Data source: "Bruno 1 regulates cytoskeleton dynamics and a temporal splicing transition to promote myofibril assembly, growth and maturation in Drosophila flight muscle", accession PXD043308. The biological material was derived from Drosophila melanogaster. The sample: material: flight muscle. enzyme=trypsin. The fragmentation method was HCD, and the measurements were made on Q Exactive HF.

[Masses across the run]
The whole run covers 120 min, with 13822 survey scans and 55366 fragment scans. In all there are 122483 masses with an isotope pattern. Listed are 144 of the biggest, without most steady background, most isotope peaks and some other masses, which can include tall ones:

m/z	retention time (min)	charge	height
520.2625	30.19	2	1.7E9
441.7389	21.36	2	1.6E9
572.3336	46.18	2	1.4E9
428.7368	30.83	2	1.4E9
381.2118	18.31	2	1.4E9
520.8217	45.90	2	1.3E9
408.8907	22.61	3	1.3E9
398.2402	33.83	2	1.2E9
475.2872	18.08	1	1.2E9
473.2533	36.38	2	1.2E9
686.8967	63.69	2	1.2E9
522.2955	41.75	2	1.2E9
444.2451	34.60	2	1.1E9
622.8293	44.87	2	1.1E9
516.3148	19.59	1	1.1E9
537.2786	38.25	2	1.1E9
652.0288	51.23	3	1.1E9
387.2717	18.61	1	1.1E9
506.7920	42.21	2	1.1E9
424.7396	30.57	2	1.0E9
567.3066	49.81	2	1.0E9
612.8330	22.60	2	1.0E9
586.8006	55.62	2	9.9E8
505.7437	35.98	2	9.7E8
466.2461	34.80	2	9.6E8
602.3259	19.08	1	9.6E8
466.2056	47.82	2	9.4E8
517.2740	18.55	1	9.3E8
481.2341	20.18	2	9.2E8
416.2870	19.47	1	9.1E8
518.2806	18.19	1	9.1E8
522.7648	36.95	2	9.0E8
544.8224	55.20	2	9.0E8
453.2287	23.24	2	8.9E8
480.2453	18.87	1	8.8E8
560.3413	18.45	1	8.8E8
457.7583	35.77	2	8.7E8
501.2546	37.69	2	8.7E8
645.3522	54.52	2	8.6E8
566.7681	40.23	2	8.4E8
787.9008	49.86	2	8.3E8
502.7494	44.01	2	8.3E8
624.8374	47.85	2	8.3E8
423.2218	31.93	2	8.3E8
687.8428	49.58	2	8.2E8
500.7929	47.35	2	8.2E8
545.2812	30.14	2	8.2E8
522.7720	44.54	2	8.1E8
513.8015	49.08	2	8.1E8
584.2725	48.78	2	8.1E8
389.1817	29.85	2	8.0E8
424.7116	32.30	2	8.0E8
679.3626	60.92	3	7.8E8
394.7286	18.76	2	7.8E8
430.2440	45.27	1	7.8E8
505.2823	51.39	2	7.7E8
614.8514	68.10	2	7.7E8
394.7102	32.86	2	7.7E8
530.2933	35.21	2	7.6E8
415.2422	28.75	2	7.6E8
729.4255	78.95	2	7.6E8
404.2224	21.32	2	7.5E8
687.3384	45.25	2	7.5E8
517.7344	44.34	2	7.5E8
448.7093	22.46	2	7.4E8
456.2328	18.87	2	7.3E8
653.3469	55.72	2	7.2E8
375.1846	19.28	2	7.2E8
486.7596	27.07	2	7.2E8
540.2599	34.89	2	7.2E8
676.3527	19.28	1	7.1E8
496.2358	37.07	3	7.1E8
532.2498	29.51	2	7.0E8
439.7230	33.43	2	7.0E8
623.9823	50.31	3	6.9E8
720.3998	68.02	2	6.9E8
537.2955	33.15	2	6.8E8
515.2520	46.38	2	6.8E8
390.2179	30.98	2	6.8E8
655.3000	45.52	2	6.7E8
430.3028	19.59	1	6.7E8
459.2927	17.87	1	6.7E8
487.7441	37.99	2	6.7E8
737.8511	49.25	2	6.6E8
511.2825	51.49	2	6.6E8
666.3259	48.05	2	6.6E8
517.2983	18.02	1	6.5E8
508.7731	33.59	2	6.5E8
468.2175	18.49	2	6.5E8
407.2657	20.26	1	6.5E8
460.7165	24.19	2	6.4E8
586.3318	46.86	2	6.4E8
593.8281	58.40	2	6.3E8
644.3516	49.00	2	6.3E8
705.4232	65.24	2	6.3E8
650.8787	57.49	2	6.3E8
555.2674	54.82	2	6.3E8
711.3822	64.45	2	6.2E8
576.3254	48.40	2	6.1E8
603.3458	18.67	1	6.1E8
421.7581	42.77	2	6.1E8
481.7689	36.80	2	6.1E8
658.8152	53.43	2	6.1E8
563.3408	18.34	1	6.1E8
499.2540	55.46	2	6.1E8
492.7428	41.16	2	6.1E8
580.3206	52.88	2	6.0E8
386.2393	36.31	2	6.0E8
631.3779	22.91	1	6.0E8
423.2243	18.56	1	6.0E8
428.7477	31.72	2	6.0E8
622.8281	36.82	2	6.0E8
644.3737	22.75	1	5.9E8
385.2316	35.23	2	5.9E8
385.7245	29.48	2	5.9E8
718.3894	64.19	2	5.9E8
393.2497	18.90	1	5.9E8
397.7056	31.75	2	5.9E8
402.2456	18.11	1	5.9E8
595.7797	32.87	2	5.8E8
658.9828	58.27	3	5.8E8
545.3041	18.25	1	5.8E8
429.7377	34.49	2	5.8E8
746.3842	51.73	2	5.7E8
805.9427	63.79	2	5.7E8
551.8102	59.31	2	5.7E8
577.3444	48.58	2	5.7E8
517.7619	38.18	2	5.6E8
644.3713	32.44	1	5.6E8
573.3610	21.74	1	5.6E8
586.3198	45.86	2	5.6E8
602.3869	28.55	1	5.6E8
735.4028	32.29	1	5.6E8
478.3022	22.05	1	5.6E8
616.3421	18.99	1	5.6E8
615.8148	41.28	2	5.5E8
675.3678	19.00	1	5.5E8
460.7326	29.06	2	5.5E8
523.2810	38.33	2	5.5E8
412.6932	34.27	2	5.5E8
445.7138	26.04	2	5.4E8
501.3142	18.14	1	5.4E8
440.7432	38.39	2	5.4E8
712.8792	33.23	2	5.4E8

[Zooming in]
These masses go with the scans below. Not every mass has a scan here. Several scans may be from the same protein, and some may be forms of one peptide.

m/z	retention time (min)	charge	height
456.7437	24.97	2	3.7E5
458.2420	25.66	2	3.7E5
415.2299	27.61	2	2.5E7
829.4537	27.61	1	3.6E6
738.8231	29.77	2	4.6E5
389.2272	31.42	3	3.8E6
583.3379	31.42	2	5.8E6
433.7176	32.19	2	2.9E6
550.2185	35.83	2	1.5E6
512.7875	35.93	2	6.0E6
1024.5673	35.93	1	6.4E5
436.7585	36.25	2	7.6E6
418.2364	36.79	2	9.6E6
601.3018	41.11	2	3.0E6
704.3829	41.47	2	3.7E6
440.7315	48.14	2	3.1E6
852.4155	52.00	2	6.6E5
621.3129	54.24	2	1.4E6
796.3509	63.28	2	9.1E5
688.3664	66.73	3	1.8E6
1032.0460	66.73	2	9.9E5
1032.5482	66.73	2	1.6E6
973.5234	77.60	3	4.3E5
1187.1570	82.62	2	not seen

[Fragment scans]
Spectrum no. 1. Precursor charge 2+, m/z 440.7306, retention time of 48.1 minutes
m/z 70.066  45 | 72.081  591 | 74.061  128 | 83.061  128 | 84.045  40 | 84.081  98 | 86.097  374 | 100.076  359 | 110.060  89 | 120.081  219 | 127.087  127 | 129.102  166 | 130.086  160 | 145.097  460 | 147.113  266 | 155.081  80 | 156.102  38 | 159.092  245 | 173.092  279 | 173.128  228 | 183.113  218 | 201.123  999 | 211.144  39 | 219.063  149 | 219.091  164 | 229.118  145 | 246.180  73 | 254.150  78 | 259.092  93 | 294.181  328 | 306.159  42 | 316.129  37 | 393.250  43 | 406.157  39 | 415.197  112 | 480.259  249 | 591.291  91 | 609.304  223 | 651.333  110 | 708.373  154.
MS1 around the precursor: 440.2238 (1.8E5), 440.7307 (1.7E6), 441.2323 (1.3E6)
Fragment ions:
- int. TV, 201.123
- imm. V, 72.081
- a2+, 145.097
- y2+, 294.181
- b2+, 173.092
- y1+, 147.113
- y3+, 480.259
- imm. W, 159.092
- int. TV-CO, 173.128
- y4+, 609.304
- imm. F, 120.081
- int. TV-H2O, 183.113
- y1-H2O+, 129.102
- y1-NH3+, 130.086
- y5+, 708.373
- int. VE, 229.118
- imm. T, 74.061
- int. VEW, 415.197
- imm. K-NH3, 84.081
- y4-H2O+, 591.291
- b2-H2O+, 155.081
- b3-H2O+, 254.150
- imm. E-H2O, 84.045
- int. EW, 316.129
Shortlist: {"ATVEWFK": "confident, 99%"}
Protein: Inorganic pyrophosphatase (Nurf-38, O77460)

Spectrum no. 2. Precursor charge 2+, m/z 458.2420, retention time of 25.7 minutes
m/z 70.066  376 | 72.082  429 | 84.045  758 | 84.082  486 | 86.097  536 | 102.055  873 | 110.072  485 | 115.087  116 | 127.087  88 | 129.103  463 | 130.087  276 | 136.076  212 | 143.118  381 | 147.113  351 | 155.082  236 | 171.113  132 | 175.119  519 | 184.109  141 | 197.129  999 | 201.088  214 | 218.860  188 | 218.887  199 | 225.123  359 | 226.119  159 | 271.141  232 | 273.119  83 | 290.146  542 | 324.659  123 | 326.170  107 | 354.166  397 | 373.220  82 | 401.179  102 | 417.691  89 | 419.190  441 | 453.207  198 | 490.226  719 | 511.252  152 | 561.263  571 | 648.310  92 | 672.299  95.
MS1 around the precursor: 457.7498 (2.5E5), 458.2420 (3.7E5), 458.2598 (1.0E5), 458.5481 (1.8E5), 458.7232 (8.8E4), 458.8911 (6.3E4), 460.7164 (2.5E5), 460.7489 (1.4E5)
Fragment ions: no ion series assigned
Shortlist: unknown

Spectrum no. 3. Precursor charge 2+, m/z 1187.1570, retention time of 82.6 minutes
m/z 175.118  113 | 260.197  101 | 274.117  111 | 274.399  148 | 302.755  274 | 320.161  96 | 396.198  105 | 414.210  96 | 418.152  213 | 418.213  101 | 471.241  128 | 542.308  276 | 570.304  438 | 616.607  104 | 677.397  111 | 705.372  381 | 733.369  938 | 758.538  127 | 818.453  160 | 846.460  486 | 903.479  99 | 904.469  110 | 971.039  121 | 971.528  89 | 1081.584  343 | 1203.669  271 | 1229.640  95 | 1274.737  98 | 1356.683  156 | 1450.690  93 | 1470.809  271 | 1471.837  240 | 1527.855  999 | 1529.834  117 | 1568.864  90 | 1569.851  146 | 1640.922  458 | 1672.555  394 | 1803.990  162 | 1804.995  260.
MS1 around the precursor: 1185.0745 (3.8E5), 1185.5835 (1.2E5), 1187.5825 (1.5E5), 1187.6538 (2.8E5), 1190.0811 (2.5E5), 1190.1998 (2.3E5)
Fragment ions:
- y16+, 1527.855
- b6+, 733.369
- b7+, 846.460
- y17+, 1640.922
- b5+, 570.304
- a6+, 705.372
- b10-H2O+, 1081.584
- a5+, 542.308
- y15+, 1470.809
- y12+, 1203.669
- y18+ 13C, 1804.995
- y18+, 1803.990
- a7+, 818.453
- b13+, 1356.683
- y19++, 971.039
- y7+, 677.397
- y2+, 260.197
- b8+, 903.479
- b3+, 320.161
- b15+, 1568.864
Shortlist: {"VYGLHYIGPVAGEVIQGFAAALK": "confident, 99%"}
Protein: Thioredoxin reductase 1, mitochondrial (Trxr1, P91938)

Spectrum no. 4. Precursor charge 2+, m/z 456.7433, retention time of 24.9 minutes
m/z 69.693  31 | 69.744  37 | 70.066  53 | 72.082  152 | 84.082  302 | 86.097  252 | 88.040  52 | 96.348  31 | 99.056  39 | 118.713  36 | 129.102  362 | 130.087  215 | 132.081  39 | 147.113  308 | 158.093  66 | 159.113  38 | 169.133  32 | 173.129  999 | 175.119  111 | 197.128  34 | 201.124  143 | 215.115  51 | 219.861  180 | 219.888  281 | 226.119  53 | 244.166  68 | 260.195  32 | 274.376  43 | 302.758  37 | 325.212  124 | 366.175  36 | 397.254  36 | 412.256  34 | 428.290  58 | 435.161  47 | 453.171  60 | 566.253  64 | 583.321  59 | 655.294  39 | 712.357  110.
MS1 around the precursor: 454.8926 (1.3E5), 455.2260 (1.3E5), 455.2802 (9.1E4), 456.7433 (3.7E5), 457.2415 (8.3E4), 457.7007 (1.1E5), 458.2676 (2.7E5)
Fragment ions:
- a2+, 173.129
- y1-H2O+, 129.102
- y1+, 147.113
- imm. K-NH3, 84.082
- imm. L/I, 86.097
- y1-NH3+, 130.087
- b2+, 201.124
- y6+, 712.357
- int. EADH, 453.171
- y5+, 583.321
- imm. D, 88.040
- int. DHI, 366.175
- y3+, 397.254
- y2+, 260.195
Shortlist: {"SIEADHIK": "confident, 99%"}
Protein: Jitterbug, isoform N (jbug, A0A0B4KFF9)

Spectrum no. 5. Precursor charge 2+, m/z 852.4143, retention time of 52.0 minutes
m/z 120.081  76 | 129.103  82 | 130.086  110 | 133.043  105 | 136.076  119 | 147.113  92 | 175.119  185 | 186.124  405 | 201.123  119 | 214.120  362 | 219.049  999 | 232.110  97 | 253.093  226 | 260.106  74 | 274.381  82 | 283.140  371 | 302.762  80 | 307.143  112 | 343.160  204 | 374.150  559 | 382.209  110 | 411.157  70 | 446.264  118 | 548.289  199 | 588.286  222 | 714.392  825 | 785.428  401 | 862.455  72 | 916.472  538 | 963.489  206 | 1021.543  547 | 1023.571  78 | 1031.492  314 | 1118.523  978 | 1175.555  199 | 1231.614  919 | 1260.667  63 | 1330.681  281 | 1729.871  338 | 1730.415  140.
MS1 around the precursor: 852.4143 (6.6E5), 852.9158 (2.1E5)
Fragment ions:
- y11+, 1118.523
- y12+, 1231.614
- y7+, 714.392
- b3+, 374.150
- y9+, 916.472
- a2+, 186.124
- y8+, 785.428
- int. APN, 283.140
- b2+, 214.120
- y10+, 1031.492
- y13+, 1330.681
- y1+, 175.119
- int. LS, 201.123
- imm. C(cam), 133.043
- int. C(cam)V-CO, 232.110
- int. C(cam)V, 260.106
Shortlist: {"VNC(cam)VLSDMAPNATGVR": "confident, 99%"}
Protein: rRNA methyltransferase 2, mitochondrial (Mrm2, Q9VDT6)

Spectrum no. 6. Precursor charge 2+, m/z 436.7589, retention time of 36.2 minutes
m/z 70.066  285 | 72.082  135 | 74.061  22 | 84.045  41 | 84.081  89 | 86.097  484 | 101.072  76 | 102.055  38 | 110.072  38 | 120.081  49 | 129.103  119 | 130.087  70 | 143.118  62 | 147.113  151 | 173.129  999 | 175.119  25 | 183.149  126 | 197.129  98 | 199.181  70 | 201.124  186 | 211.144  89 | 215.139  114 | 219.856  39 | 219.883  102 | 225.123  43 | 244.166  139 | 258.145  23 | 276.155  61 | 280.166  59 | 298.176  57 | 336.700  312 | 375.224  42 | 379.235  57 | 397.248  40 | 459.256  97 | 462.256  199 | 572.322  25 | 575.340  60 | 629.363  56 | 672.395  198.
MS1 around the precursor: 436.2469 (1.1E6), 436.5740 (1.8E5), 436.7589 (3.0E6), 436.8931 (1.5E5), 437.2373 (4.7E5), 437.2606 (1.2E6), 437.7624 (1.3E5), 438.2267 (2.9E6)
Fragment ions:
- a2+, 173.129
- imm. L/I, 86.097
- y6++, 336.700
- imm. P, 70.066
- y4+, 462.256
- y6+, 672.395
- b2+, 201.124
- y1+, 147.113
- imm. V, 72.082
- int. PL-CO, 183.149
- y1-H2O+, 129.103
- int. VP, 197.129
- imm. K-NH3, 84.081
- int. PL, 211.144
- y1-NH3+, 130.087
- y2+, 276.155
- y5+, 575.340
- b3-H2O+, 280.166
- b3+, 298.176
- y3+, 375.224
- imm. E-H2O, 84.045
- int. VPLS, 397.248
- imm. E, 102.055
- y2-H2O+, 258.145
- a1+, 74.061
Shortlist: {"TVPLSVEK": "confident, 99%"}
Protein: Thioredoxin reductase 1, mitochondrial (Trxr1, P91938)

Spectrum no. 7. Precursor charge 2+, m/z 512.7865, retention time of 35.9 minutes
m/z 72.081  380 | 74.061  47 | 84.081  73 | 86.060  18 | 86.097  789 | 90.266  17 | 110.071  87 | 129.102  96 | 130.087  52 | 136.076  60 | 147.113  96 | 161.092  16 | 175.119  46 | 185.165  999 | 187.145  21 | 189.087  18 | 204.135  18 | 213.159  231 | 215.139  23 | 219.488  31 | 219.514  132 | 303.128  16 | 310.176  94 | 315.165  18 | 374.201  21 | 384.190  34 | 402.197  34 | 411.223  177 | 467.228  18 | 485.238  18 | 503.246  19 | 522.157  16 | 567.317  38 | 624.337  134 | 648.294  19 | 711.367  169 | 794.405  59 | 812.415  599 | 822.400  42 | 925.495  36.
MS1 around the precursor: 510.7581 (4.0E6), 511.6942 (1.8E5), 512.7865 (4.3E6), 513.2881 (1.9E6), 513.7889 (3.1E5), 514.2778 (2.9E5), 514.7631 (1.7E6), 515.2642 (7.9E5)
Fragment ions:
- a2+, 185.165
- imm. L/I, 86.097
- y8+, 812.415
- imm. V, 72.081
- b2+, 213.159
- y3+, 411.223
- y7+, 711.367
- y6+, 624.337
- y1-H2O+, 129.102
- y1+, 147.113
- y2+, 310.176
- imm. K-NH3, 84.081
- imm. Y, 136.076
- y8-H2O+, 794.405
- y1-NH3+, 130.087
- imm. T, 74.061
- y5+, 567.317
- y9+, 925.495
- int. IT, 215.139
- int. IT-CO, 187.145
- int. TS, 189.087
- int. GGVT, 315.165
- int. TS-CO, 161.092
- int. TSGG, 303.128
Shortlist: {"VITSGGVTYK": "confident, 99%"}
Protein: Limpet, isoform J (Lmpt, M9MRX0)

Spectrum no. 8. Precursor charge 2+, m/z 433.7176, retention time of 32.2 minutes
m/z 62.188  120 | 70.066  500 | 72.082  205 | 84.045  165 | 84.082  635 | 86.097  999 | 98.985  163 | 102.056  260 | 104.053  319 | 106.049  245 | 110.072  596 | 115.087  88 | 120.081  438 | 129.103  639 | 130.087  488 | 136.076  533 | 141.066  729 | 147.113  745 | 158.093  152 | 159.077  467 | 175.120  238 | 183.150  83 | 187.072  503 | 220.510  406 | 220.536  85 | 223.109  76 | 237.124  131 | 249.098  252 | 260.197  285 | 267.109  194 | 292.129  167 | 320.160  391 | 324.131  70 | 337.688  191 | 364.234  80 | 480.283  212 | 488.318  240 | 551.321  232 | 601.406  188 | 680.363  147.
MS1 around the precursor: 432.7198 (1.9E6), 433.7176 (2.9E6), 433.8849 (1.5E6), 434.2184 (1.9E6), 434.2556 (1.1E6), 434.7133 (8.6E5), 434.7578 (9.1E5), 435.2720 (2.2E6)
Fragment ions:
- imm. L/I, 86.097
- y1+, 147.113
- y1-H2O+, 129.103
- imm. K-NH3, 84.082
- imm. Y, 136.076
- b2+, 187.072
- y1-NH3+, 130.087
- a2+, 159.077
- y2+, 260.197
- imm. E, 102.056
- y5+, 551.321
- y4+, 480.283
- int. AGY, 292.129
- imm. E-H2O, 84.045
- y6+, 680.363
Shortlist: {"ADEAGYLK": "confident, 99%"}
Protein: IP05065p (Q29QJ2)

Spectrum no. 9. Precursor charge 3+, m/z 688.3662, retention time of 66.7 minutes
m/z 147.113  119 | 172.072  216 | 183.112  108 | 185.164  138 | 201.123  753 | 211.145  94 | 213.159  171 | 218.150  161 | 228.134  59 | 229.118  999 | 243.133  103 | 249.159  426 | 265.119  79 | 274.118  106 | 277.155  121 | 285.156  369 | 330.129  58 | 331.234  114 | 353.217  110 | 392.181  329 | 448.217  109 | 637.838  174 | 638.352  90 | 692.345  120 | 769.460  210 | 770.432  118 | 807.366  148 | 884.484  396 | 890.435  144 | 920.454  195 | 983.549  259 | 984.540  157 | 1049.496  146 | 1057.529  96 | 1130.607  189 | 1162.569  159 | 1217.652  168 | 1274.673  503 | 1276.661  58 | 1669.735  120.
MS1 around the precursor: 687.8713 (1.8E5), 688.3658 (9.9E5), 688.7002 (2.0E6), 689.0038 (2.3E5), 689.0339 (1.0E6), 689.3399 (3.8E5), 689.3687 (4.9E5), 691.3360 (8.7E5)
Fragment ions:
- b2+, 229.118
- a2+, 201.123
- y12+, 1274.673
- int. YI-CO, 249.159
- y8+, 884.484
- int. ING, 285.156
- b3+, 392.181
- y9+, 983.549
- int. NG, 172.072
- y7+, 769.460
- y12++, 637.838
- y11+, 1217.652
- y2+, 218.150
- b11-NH3+, 1162.569
- int. YI, 277.155
- y1+, 147.113
- y3+, 331.234
- int. YING, 448.217
- int. IN, 228.134
Shortlist: {"VEYINGLGSFVDSHTLLAK": "confident, 99%"}
Protein: Thioredoxin reductase 1, mitochondrial (Trxr1, P91938)

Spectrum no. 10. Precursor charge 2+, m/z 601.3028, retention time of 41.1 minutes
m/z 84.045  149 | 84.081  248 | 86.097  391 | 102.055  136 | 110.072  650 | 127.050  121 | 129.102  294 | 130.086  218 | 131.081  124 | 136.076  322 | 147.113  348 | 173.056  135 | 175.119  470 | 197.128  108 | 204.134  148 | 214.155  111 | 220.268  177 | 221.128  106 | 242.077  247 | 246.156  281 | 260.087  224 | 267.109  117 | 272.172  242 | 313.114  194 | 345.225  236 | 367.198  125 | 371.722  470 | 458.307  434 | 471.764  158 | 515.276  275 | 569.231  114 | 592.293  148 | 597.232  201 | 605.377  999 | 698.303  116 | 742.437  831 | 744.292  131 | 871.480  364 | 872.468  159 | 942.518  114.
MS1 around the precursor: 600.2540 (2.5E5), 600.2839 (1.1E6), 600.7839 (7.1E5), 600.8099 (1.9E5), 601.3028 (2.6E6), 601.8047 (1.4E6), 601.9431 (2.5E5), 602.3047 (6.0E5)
Fragment ions:
- y5+, 605.377
- y6+, 742.437
- imm. H, 110.072
- y6++, 371.722
- y1+, 175.119
- y4+, 458.307
- imm. L/I, 86.097
- y7+, 871.480
- y2+, 246.156
- y9++, 515.276
- b3-H2O+, 242.077
- y3+, 345.225
- b3+, 260.087
- b6+, 597.232
- b4-H2O+, 313.114
- y8++, 471.764
- imm. E-H2O, 84.045
- parent-H2O++, 592.293
- imm. E, 102.055
- b2+, 173.056
- b7+, 744.292
- int. EH, 267.109
- a6+, 569.231
- y8+, 942.518
Shortlist: {"GDSAEHFLVAR": "confident, 99%"}
Protein: rRNA methyltransferase 2, mitochondrial (Mrm2, Q9VDT6)

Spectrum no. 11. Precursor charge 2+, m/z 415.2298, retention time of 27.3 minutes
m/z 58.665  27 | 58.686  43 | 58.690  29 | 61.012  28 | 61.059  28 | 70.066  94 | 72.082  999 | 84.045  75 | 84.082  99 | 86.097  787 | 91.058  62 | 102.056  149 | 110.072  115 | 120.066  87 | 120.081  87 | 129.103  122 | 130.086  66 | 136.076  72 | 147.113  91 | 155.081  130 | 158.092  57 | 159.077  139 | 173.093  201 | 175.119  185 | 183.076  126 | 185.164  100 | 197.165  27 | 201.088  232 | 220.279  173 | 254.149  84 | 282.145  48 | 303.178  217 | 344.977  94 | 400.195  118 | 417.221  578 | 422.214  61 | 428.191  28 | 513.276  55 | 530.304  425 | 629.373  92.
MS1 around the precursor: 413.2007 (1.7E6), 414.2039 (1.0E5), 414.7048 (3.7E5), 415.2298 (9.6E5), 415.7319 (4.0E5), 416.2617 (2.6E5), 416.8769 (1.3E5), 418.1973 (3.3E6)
Fragment ions:
- imm. V, 72.082
- imm. L/I, 86.097
- y4+, 417.221
- y5+, 530.304
- b2+, 201.088
- y3+, 303.178
- a2+, 173.093
- y1+, 175.119
- a1+, 102.056
- b2-H2O+, 183.076
- y4-NH3+, 400.195
- y6+, 629.373
- imm. E-H2O, 84.045
- y1-NH3+, 158.092
- y5-NH3+, 513.276
- b3-H2O+, 282.145
Shortlist: {"EAVLNGAR": "confident, 99%"}
Protein: Thioredoxin reductase 1, mitochondrial (Trxr1, P91938)

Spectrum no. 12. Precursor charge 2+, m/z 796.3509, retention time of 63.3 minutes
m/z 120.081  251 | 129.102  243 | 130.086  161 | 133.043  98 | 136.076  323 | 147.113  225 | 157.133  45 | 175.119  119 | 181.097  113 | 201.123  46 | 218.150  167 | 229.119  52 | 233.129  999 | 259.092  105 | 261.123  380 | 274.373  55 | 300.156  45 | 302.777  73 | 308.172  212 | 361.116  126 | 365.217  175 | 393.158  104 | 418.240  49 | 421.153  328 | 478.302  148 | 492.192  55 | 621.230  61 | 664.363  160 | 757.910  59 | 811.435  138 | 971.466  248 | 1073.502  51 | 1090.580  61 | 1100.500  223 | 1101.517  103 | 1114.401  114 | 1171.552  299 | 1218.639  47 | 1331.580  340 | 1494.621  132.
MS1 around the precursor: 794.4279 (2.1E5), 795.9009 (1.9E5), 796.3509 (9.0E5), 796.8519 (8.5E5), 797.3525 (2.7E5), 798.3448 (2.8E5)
Fragment ions:
- a2+, 233.129
- b2+, 261.123
- y11+, 1331.580
- b3+, 421.153
- imm. Y, 136.076
- y10+, 1171.552
- imm. F, 120.081
- y8+, 971.466
- y1-H2O+, 129.102
- y1+, 147.113
- y9+, 1100.500
- y3+, 365.217
- y2+, 218.150
- y1-NH3+, 130.086
- y6+, 664.363
- y4+, 478.302
- y7+, 811.435
- y12+, 1494.621
- int. C(cam)AE, 361.116
- b9+, 1114.401
- a3+, 393.158
- imm. C(cam), 133.043
- b5+, 621.230
- b4+, 492.192
- y2-NH3+, 201.123
- int. GEL, 300.156
Shortlist: {"PYC(cam)AEC(cam)FGELFAK": "confident, 99%"}
Protein: Limpet, isoform J (Lmpt, M9MRX0)

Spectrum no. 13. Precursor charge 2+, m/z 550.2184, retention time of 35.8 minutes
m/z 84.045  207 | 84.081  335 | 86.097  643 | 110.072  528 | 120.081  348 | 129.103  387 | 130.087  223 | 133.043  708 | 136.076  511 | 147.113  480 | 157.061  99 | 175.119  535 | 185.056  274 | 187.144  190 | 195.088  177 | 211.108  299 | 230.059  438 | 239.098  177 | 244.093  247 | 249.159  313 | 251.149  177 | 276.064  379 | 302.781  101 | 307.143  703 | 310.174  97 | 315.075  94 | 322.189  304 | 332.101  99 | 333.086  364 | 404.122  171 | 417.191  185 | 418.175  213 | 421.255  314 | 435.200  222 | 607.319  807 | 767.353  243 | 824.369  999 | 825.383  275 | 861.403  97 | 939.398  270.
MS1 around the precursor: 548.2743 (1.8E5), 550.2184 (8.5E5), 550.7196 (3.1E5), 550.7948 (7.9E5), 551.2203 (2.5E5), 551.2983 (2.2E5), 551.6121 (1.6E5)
Fragment ions:
- y7+, 824.369
- y5+, 607.319
- a1+, 133.043
- y1+, 175.119
- b2+, 276.064
- b3+, 333.086
- imm. F, 120.081
- y3+, 421.255
- y2+, 322.189
- y8+, 939.398
- y6+, 767.353
- imm. E-H2O, 84.045
- int. GC(cam)GE, 404.122
- b3-H2O+, 315.075
Shortlist: {"C(cam)DGC(cam)GEVFR": "confident, 99%"}
Protein: Limpet, isoform J (Lmpt, M9MRX0)

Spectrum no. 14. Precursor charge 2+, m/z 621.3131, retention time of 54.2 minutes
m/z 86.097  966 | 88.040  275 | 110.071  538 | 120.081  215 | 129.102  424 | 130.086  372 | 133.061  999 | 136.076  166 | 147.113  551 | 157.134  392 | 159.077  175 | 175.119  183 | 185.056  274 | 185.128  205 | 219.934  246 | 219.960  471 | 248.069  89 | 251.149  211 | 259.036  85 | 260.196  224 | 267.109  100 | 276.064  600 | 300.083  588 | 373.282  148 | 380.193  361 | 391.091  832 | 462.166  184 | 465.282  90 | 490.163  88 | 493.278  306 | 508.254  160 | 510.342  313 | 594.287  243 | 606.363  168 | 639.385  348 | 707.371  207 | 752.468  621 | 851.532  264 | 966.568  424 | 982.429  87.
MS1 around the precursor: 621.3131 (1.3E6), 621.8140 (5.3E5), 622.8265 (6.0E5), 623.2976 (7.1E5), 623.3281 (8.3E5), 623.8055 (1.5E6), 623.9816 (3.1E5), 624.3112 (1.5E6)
Fragment ions:
- imm. L/I, 86.097
- b3+, 391.091
- y6+, 752.468
- b2+, 276.064
- y1+, 147.113
- imm. H, 110.071
- y1-H2O+, 129.102
- y8+, 966.568
- y1-NH3+, 130.086
- int. IEH, 380.193
- y5+, 639.385
- y4+, 510.342
- int. IEHL, 493.278
- a1+, 88.040
- y7+, 851.532
- y2+, 260.196
- int. HL, 251.149
- a4+, 462.166
- y3+, 373.282
- int. EH, 267.109
- a2+, 248.069
- b4+, 490.163
- b8+, 982.429
Shortlist: {"DC(cam)DVIEHLIK": "confident, 99%"}
Protein: dynamin GTPase (Drp1, Q8IHG0)

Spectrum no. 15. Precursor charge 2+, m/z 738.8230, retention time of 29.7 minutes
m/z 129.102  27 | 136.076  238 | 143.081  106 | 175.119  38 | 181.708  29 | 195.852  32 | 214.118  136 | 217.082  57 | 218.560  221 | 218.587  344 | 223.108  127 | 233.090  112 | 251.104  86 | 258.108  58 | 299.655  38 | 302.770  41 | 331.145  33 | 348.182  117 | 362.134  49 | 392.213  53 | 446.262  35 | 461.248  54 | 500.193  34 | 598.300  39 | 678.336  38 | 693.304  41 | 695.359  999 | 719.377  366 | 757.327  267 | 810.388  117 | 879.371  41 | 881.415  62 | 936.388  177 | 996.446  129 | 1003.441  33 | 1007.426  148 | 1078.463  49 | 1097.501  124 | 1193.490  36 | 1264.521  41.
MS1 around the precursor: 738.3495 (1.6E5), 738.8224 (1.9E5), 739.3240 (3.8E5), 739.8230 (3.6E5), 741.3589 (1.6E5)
Fragment ions:
- y6+, 695.359
- imm. Y, 136.076
- y9+, 996.446
- a2+, 223.108
- y10+, 1097.501
- y6++, 348.182
- y7+, 810.388
- b2-H2O+, 233.090
- b2+, 251.104
- y8+, 881.415
- int. SE, 217.082
- y4+, 461.248
- b3-H2O+, 362.134
- y5+, 598.300
- y6-NH3+, 678.336
- y1+, 175.119
Shortlist: {"YSETDADPHNATR": "confident, 99%"}
Protein: Fatty acid desaturase (Desat1, Q9U972)

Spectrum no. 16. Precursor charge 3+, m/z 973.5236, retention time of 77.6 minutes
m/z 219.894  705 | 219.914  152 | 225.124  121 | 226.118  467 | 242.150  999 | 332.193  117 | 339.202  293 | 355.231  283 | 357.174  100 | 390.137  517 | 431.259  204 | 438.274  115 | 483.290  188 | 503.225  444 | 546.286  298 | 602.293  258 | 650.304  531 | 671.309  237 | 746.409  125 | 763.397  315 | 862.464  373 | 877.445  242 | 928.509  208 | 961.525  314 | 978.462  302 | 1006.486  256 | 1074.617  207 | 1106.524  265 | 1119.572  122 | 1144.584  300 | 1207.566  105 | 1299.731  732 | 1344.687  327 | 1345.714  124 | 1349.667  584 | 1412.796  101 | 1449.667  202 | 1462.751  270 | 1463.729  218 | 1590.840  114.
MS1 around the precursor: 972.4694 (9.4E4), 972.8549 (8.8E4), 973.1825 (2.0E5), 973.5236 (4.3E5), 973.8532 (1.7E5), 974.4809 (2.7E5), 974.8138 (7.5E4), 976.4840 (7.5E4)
Fragment ions:
- b2+, 242.150
- y13+, 1299.731
- y7+, 650.304
- y9+, 862.464
- y8+, 763.397
- y10+, 961.525
- int. QLP, 339.202
- int. IQL, 355.231
- y18++, 928.509
- y11+, 1074.617
- b2-NH3+, 225.124
- int. PQIV, 438.274
- y14+, 1412.796
- b3+, 357.174
Shortlist: {"LQDVFNTVGSDSIQLPQIVVLGSQSSGK isolated at M+2": "probable, 85%"}
Protein: dynamin GTPase (Drp1, Q8IHG0)

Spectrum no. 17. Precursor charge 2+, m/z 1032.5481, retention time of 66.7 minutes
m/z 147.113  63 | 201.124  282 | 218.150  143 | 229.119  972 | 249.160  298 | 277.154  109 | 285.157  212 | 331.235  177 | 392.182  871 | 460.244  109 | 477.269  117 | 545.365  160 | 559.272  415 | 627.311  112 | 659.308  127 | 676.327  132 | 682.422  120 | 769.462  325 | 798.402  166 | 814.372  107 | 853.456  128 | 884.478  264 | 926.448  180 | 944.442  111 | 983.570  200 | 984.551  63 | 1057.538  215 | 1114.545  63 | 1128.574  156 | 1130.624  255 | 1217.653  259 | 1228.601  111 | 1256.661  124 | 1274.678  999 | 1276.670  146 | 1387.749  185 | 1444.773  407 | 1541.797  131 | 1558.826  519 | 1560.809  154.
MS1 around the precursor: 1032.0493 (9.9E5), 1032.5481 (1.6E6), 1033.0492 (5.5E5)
Fragment ions:
- y12+, 1274.678
- b2+, 229.119
- b3+, 392.182
- y15+, 1558.826
- y14+, 1444.773
- y7+, 769.462
- int. YI-CO, 249.160
- a2+, 201.124
- y8+, 884.478
- y11+, 1217.653
- y10+, 1130.624
- int. ING, 285.157
- y13+, 1387.749
- y3+, 331.235
- y5+, 545.365
- y2+, 218.150
- b6+, 676.327
- y15-NH3+, 1541.797
- b6-NH3+, 659.308
- y12-H2O+, 1256.661
- y6+, 682.422
- int. YI, 277.154
- y1+, 147.113
Shortlist: {"VEYINGLGSFVDSHTLLAK isolated at M+1": "confident, 99%"}
Protein: Thioredoxin reductase 1, mitochondrial (Trxr1, P91938)

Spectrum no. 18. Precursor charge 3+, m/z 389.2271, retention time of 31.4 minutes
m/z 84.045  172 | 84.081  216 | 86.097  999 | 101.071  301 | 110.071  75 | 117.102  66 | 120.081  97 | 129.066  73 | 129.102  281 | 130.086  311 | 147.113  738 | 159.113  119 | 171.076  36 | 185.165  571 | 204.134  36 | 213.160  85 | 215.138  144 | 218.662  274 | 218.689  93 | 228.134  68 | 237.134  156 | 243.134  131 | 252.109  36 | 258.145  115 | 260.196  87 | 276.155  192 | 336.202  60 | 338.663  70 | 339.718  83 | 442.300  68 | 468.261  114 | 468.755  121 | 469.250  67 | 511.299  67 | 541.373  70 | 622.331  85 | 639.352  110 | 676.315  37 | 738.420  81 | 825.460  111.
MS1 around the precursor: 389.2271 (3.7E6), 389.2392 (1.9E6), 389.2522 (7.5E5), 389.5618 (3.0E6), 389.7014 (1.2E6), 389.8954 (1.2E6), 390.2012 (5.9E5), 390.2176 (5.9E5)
Fragment ions:
- imm. L/I, 86.097
- y1+, 147.113
- a2+, 185.165
- y1-NH3+, 130.086
- imm. Q, 101.071
- y1-H2O+, 129.102
- imm. K-NH3, 84.081
- imm. Q-NH3, 84.045
- y8-H2O++, 468.261
- y7+, 825.460
- y5+, 639.352
- y2+, 260.196
- b2+, 213.160
- y5-NH3+, 622.331
- y6+, 738.420
- imm. H, 110.071
- int. VQ, 228.134
- y4+, 511.299
- int. NH, 252.109
Shortlist: {"LVQSVQNHIK": "confident, 99%"}
Protein: Thioredoxin reductase 1, mitochondrial (Trxr1, P91938)

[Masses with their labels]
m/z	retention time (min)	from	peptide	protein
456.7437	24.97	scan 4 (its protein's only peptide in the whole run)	SIEADHIK	jbug (rests on one peptide)
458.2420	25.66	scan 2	unassigned	-
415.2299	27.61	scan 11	EAVLNGAR	Trxr1
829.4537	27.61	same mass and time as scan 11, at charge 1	EAVLNGAR	Trxr1
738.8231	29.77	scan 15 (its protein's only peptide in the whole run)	YSETDADPHNATR	Desat1 (rests on one peptide)
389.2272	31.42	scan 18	LVQSVQNHIK	Trxr1
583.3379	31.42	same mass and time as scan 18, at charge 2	LVQSVQNHIK	Trxr1
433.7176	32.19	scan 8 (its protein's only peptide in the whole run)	ADEAGYLK	IP05065p (Q29QJ2) (rests on one peptide)
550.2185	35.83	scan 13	C(cam)DGC(cam)GEVFR	Lmpt
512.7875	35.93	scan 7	VITSGGVTYK	Lmpt
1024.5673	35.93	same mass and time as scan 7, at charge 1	VITSGGVTYK	Lmpt
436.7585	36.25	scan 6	TVPLSVEK	Trxr1
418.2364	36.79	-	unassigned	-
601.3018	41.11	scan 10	GDSAEHFLVAR	Mrm2
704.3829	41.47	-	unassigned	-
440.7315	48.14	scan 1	ATVEWFK	Nurf-38
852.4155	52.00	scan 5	VNC(cam)VLSDMAPNATGVR	Mrm2
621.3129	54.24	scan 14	DC(cam)DVIEHLIK	Drp1
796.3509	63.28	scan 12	PYC(cam)AEC(cam)FGELFAK	Lmpt
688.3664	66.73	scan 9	VEYINGLGSFVDSHTLLAK	Trxr1
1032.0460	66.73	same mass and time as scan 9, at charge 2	VEYINGLGSFVDSHTLLAK	Trxr1
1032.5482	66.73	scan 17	VEYINGLGSFVDSHTLLAK isolated at M+1	Trxr1
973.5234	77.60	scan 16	LQDVFNTVGSDSIQLPQIVVLGSQSSGK isolated at M+2	Drp1
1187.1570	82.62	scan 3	VYGLHYIGPVAGEVIQGFAAALK	Trxr1

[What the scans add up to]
- Scans 3, 6, 9, 11, 17 and 18: 5 peptides of Thioredoxin reductase 1, mitochondrial (Trxr1, P91938). These scans cover residues 132-139, 204-213, 228-246, 353-360 and 532-554 of its 596 residues.
- Scans 5 and 10: 2 peptides of rRNA methyltransferase 2, mitochondrial (Mrm2, Q9VDT6). These scans cover residues 155-170 and 232-242 of its 250 residues.
- Scans 7, 12 and 13: 3 peptides of Limpet, isoform J (Lmpt, M9MRX0). These scans cover residues 809-817, 876-885 and 915-927 of its 989 residues.
- Scans 14 and 16: 2 peptides of dynamin GTPase (Drp1, Q8IHG0). These scans cover residues 11-38 and 642-651 of its 735 residues.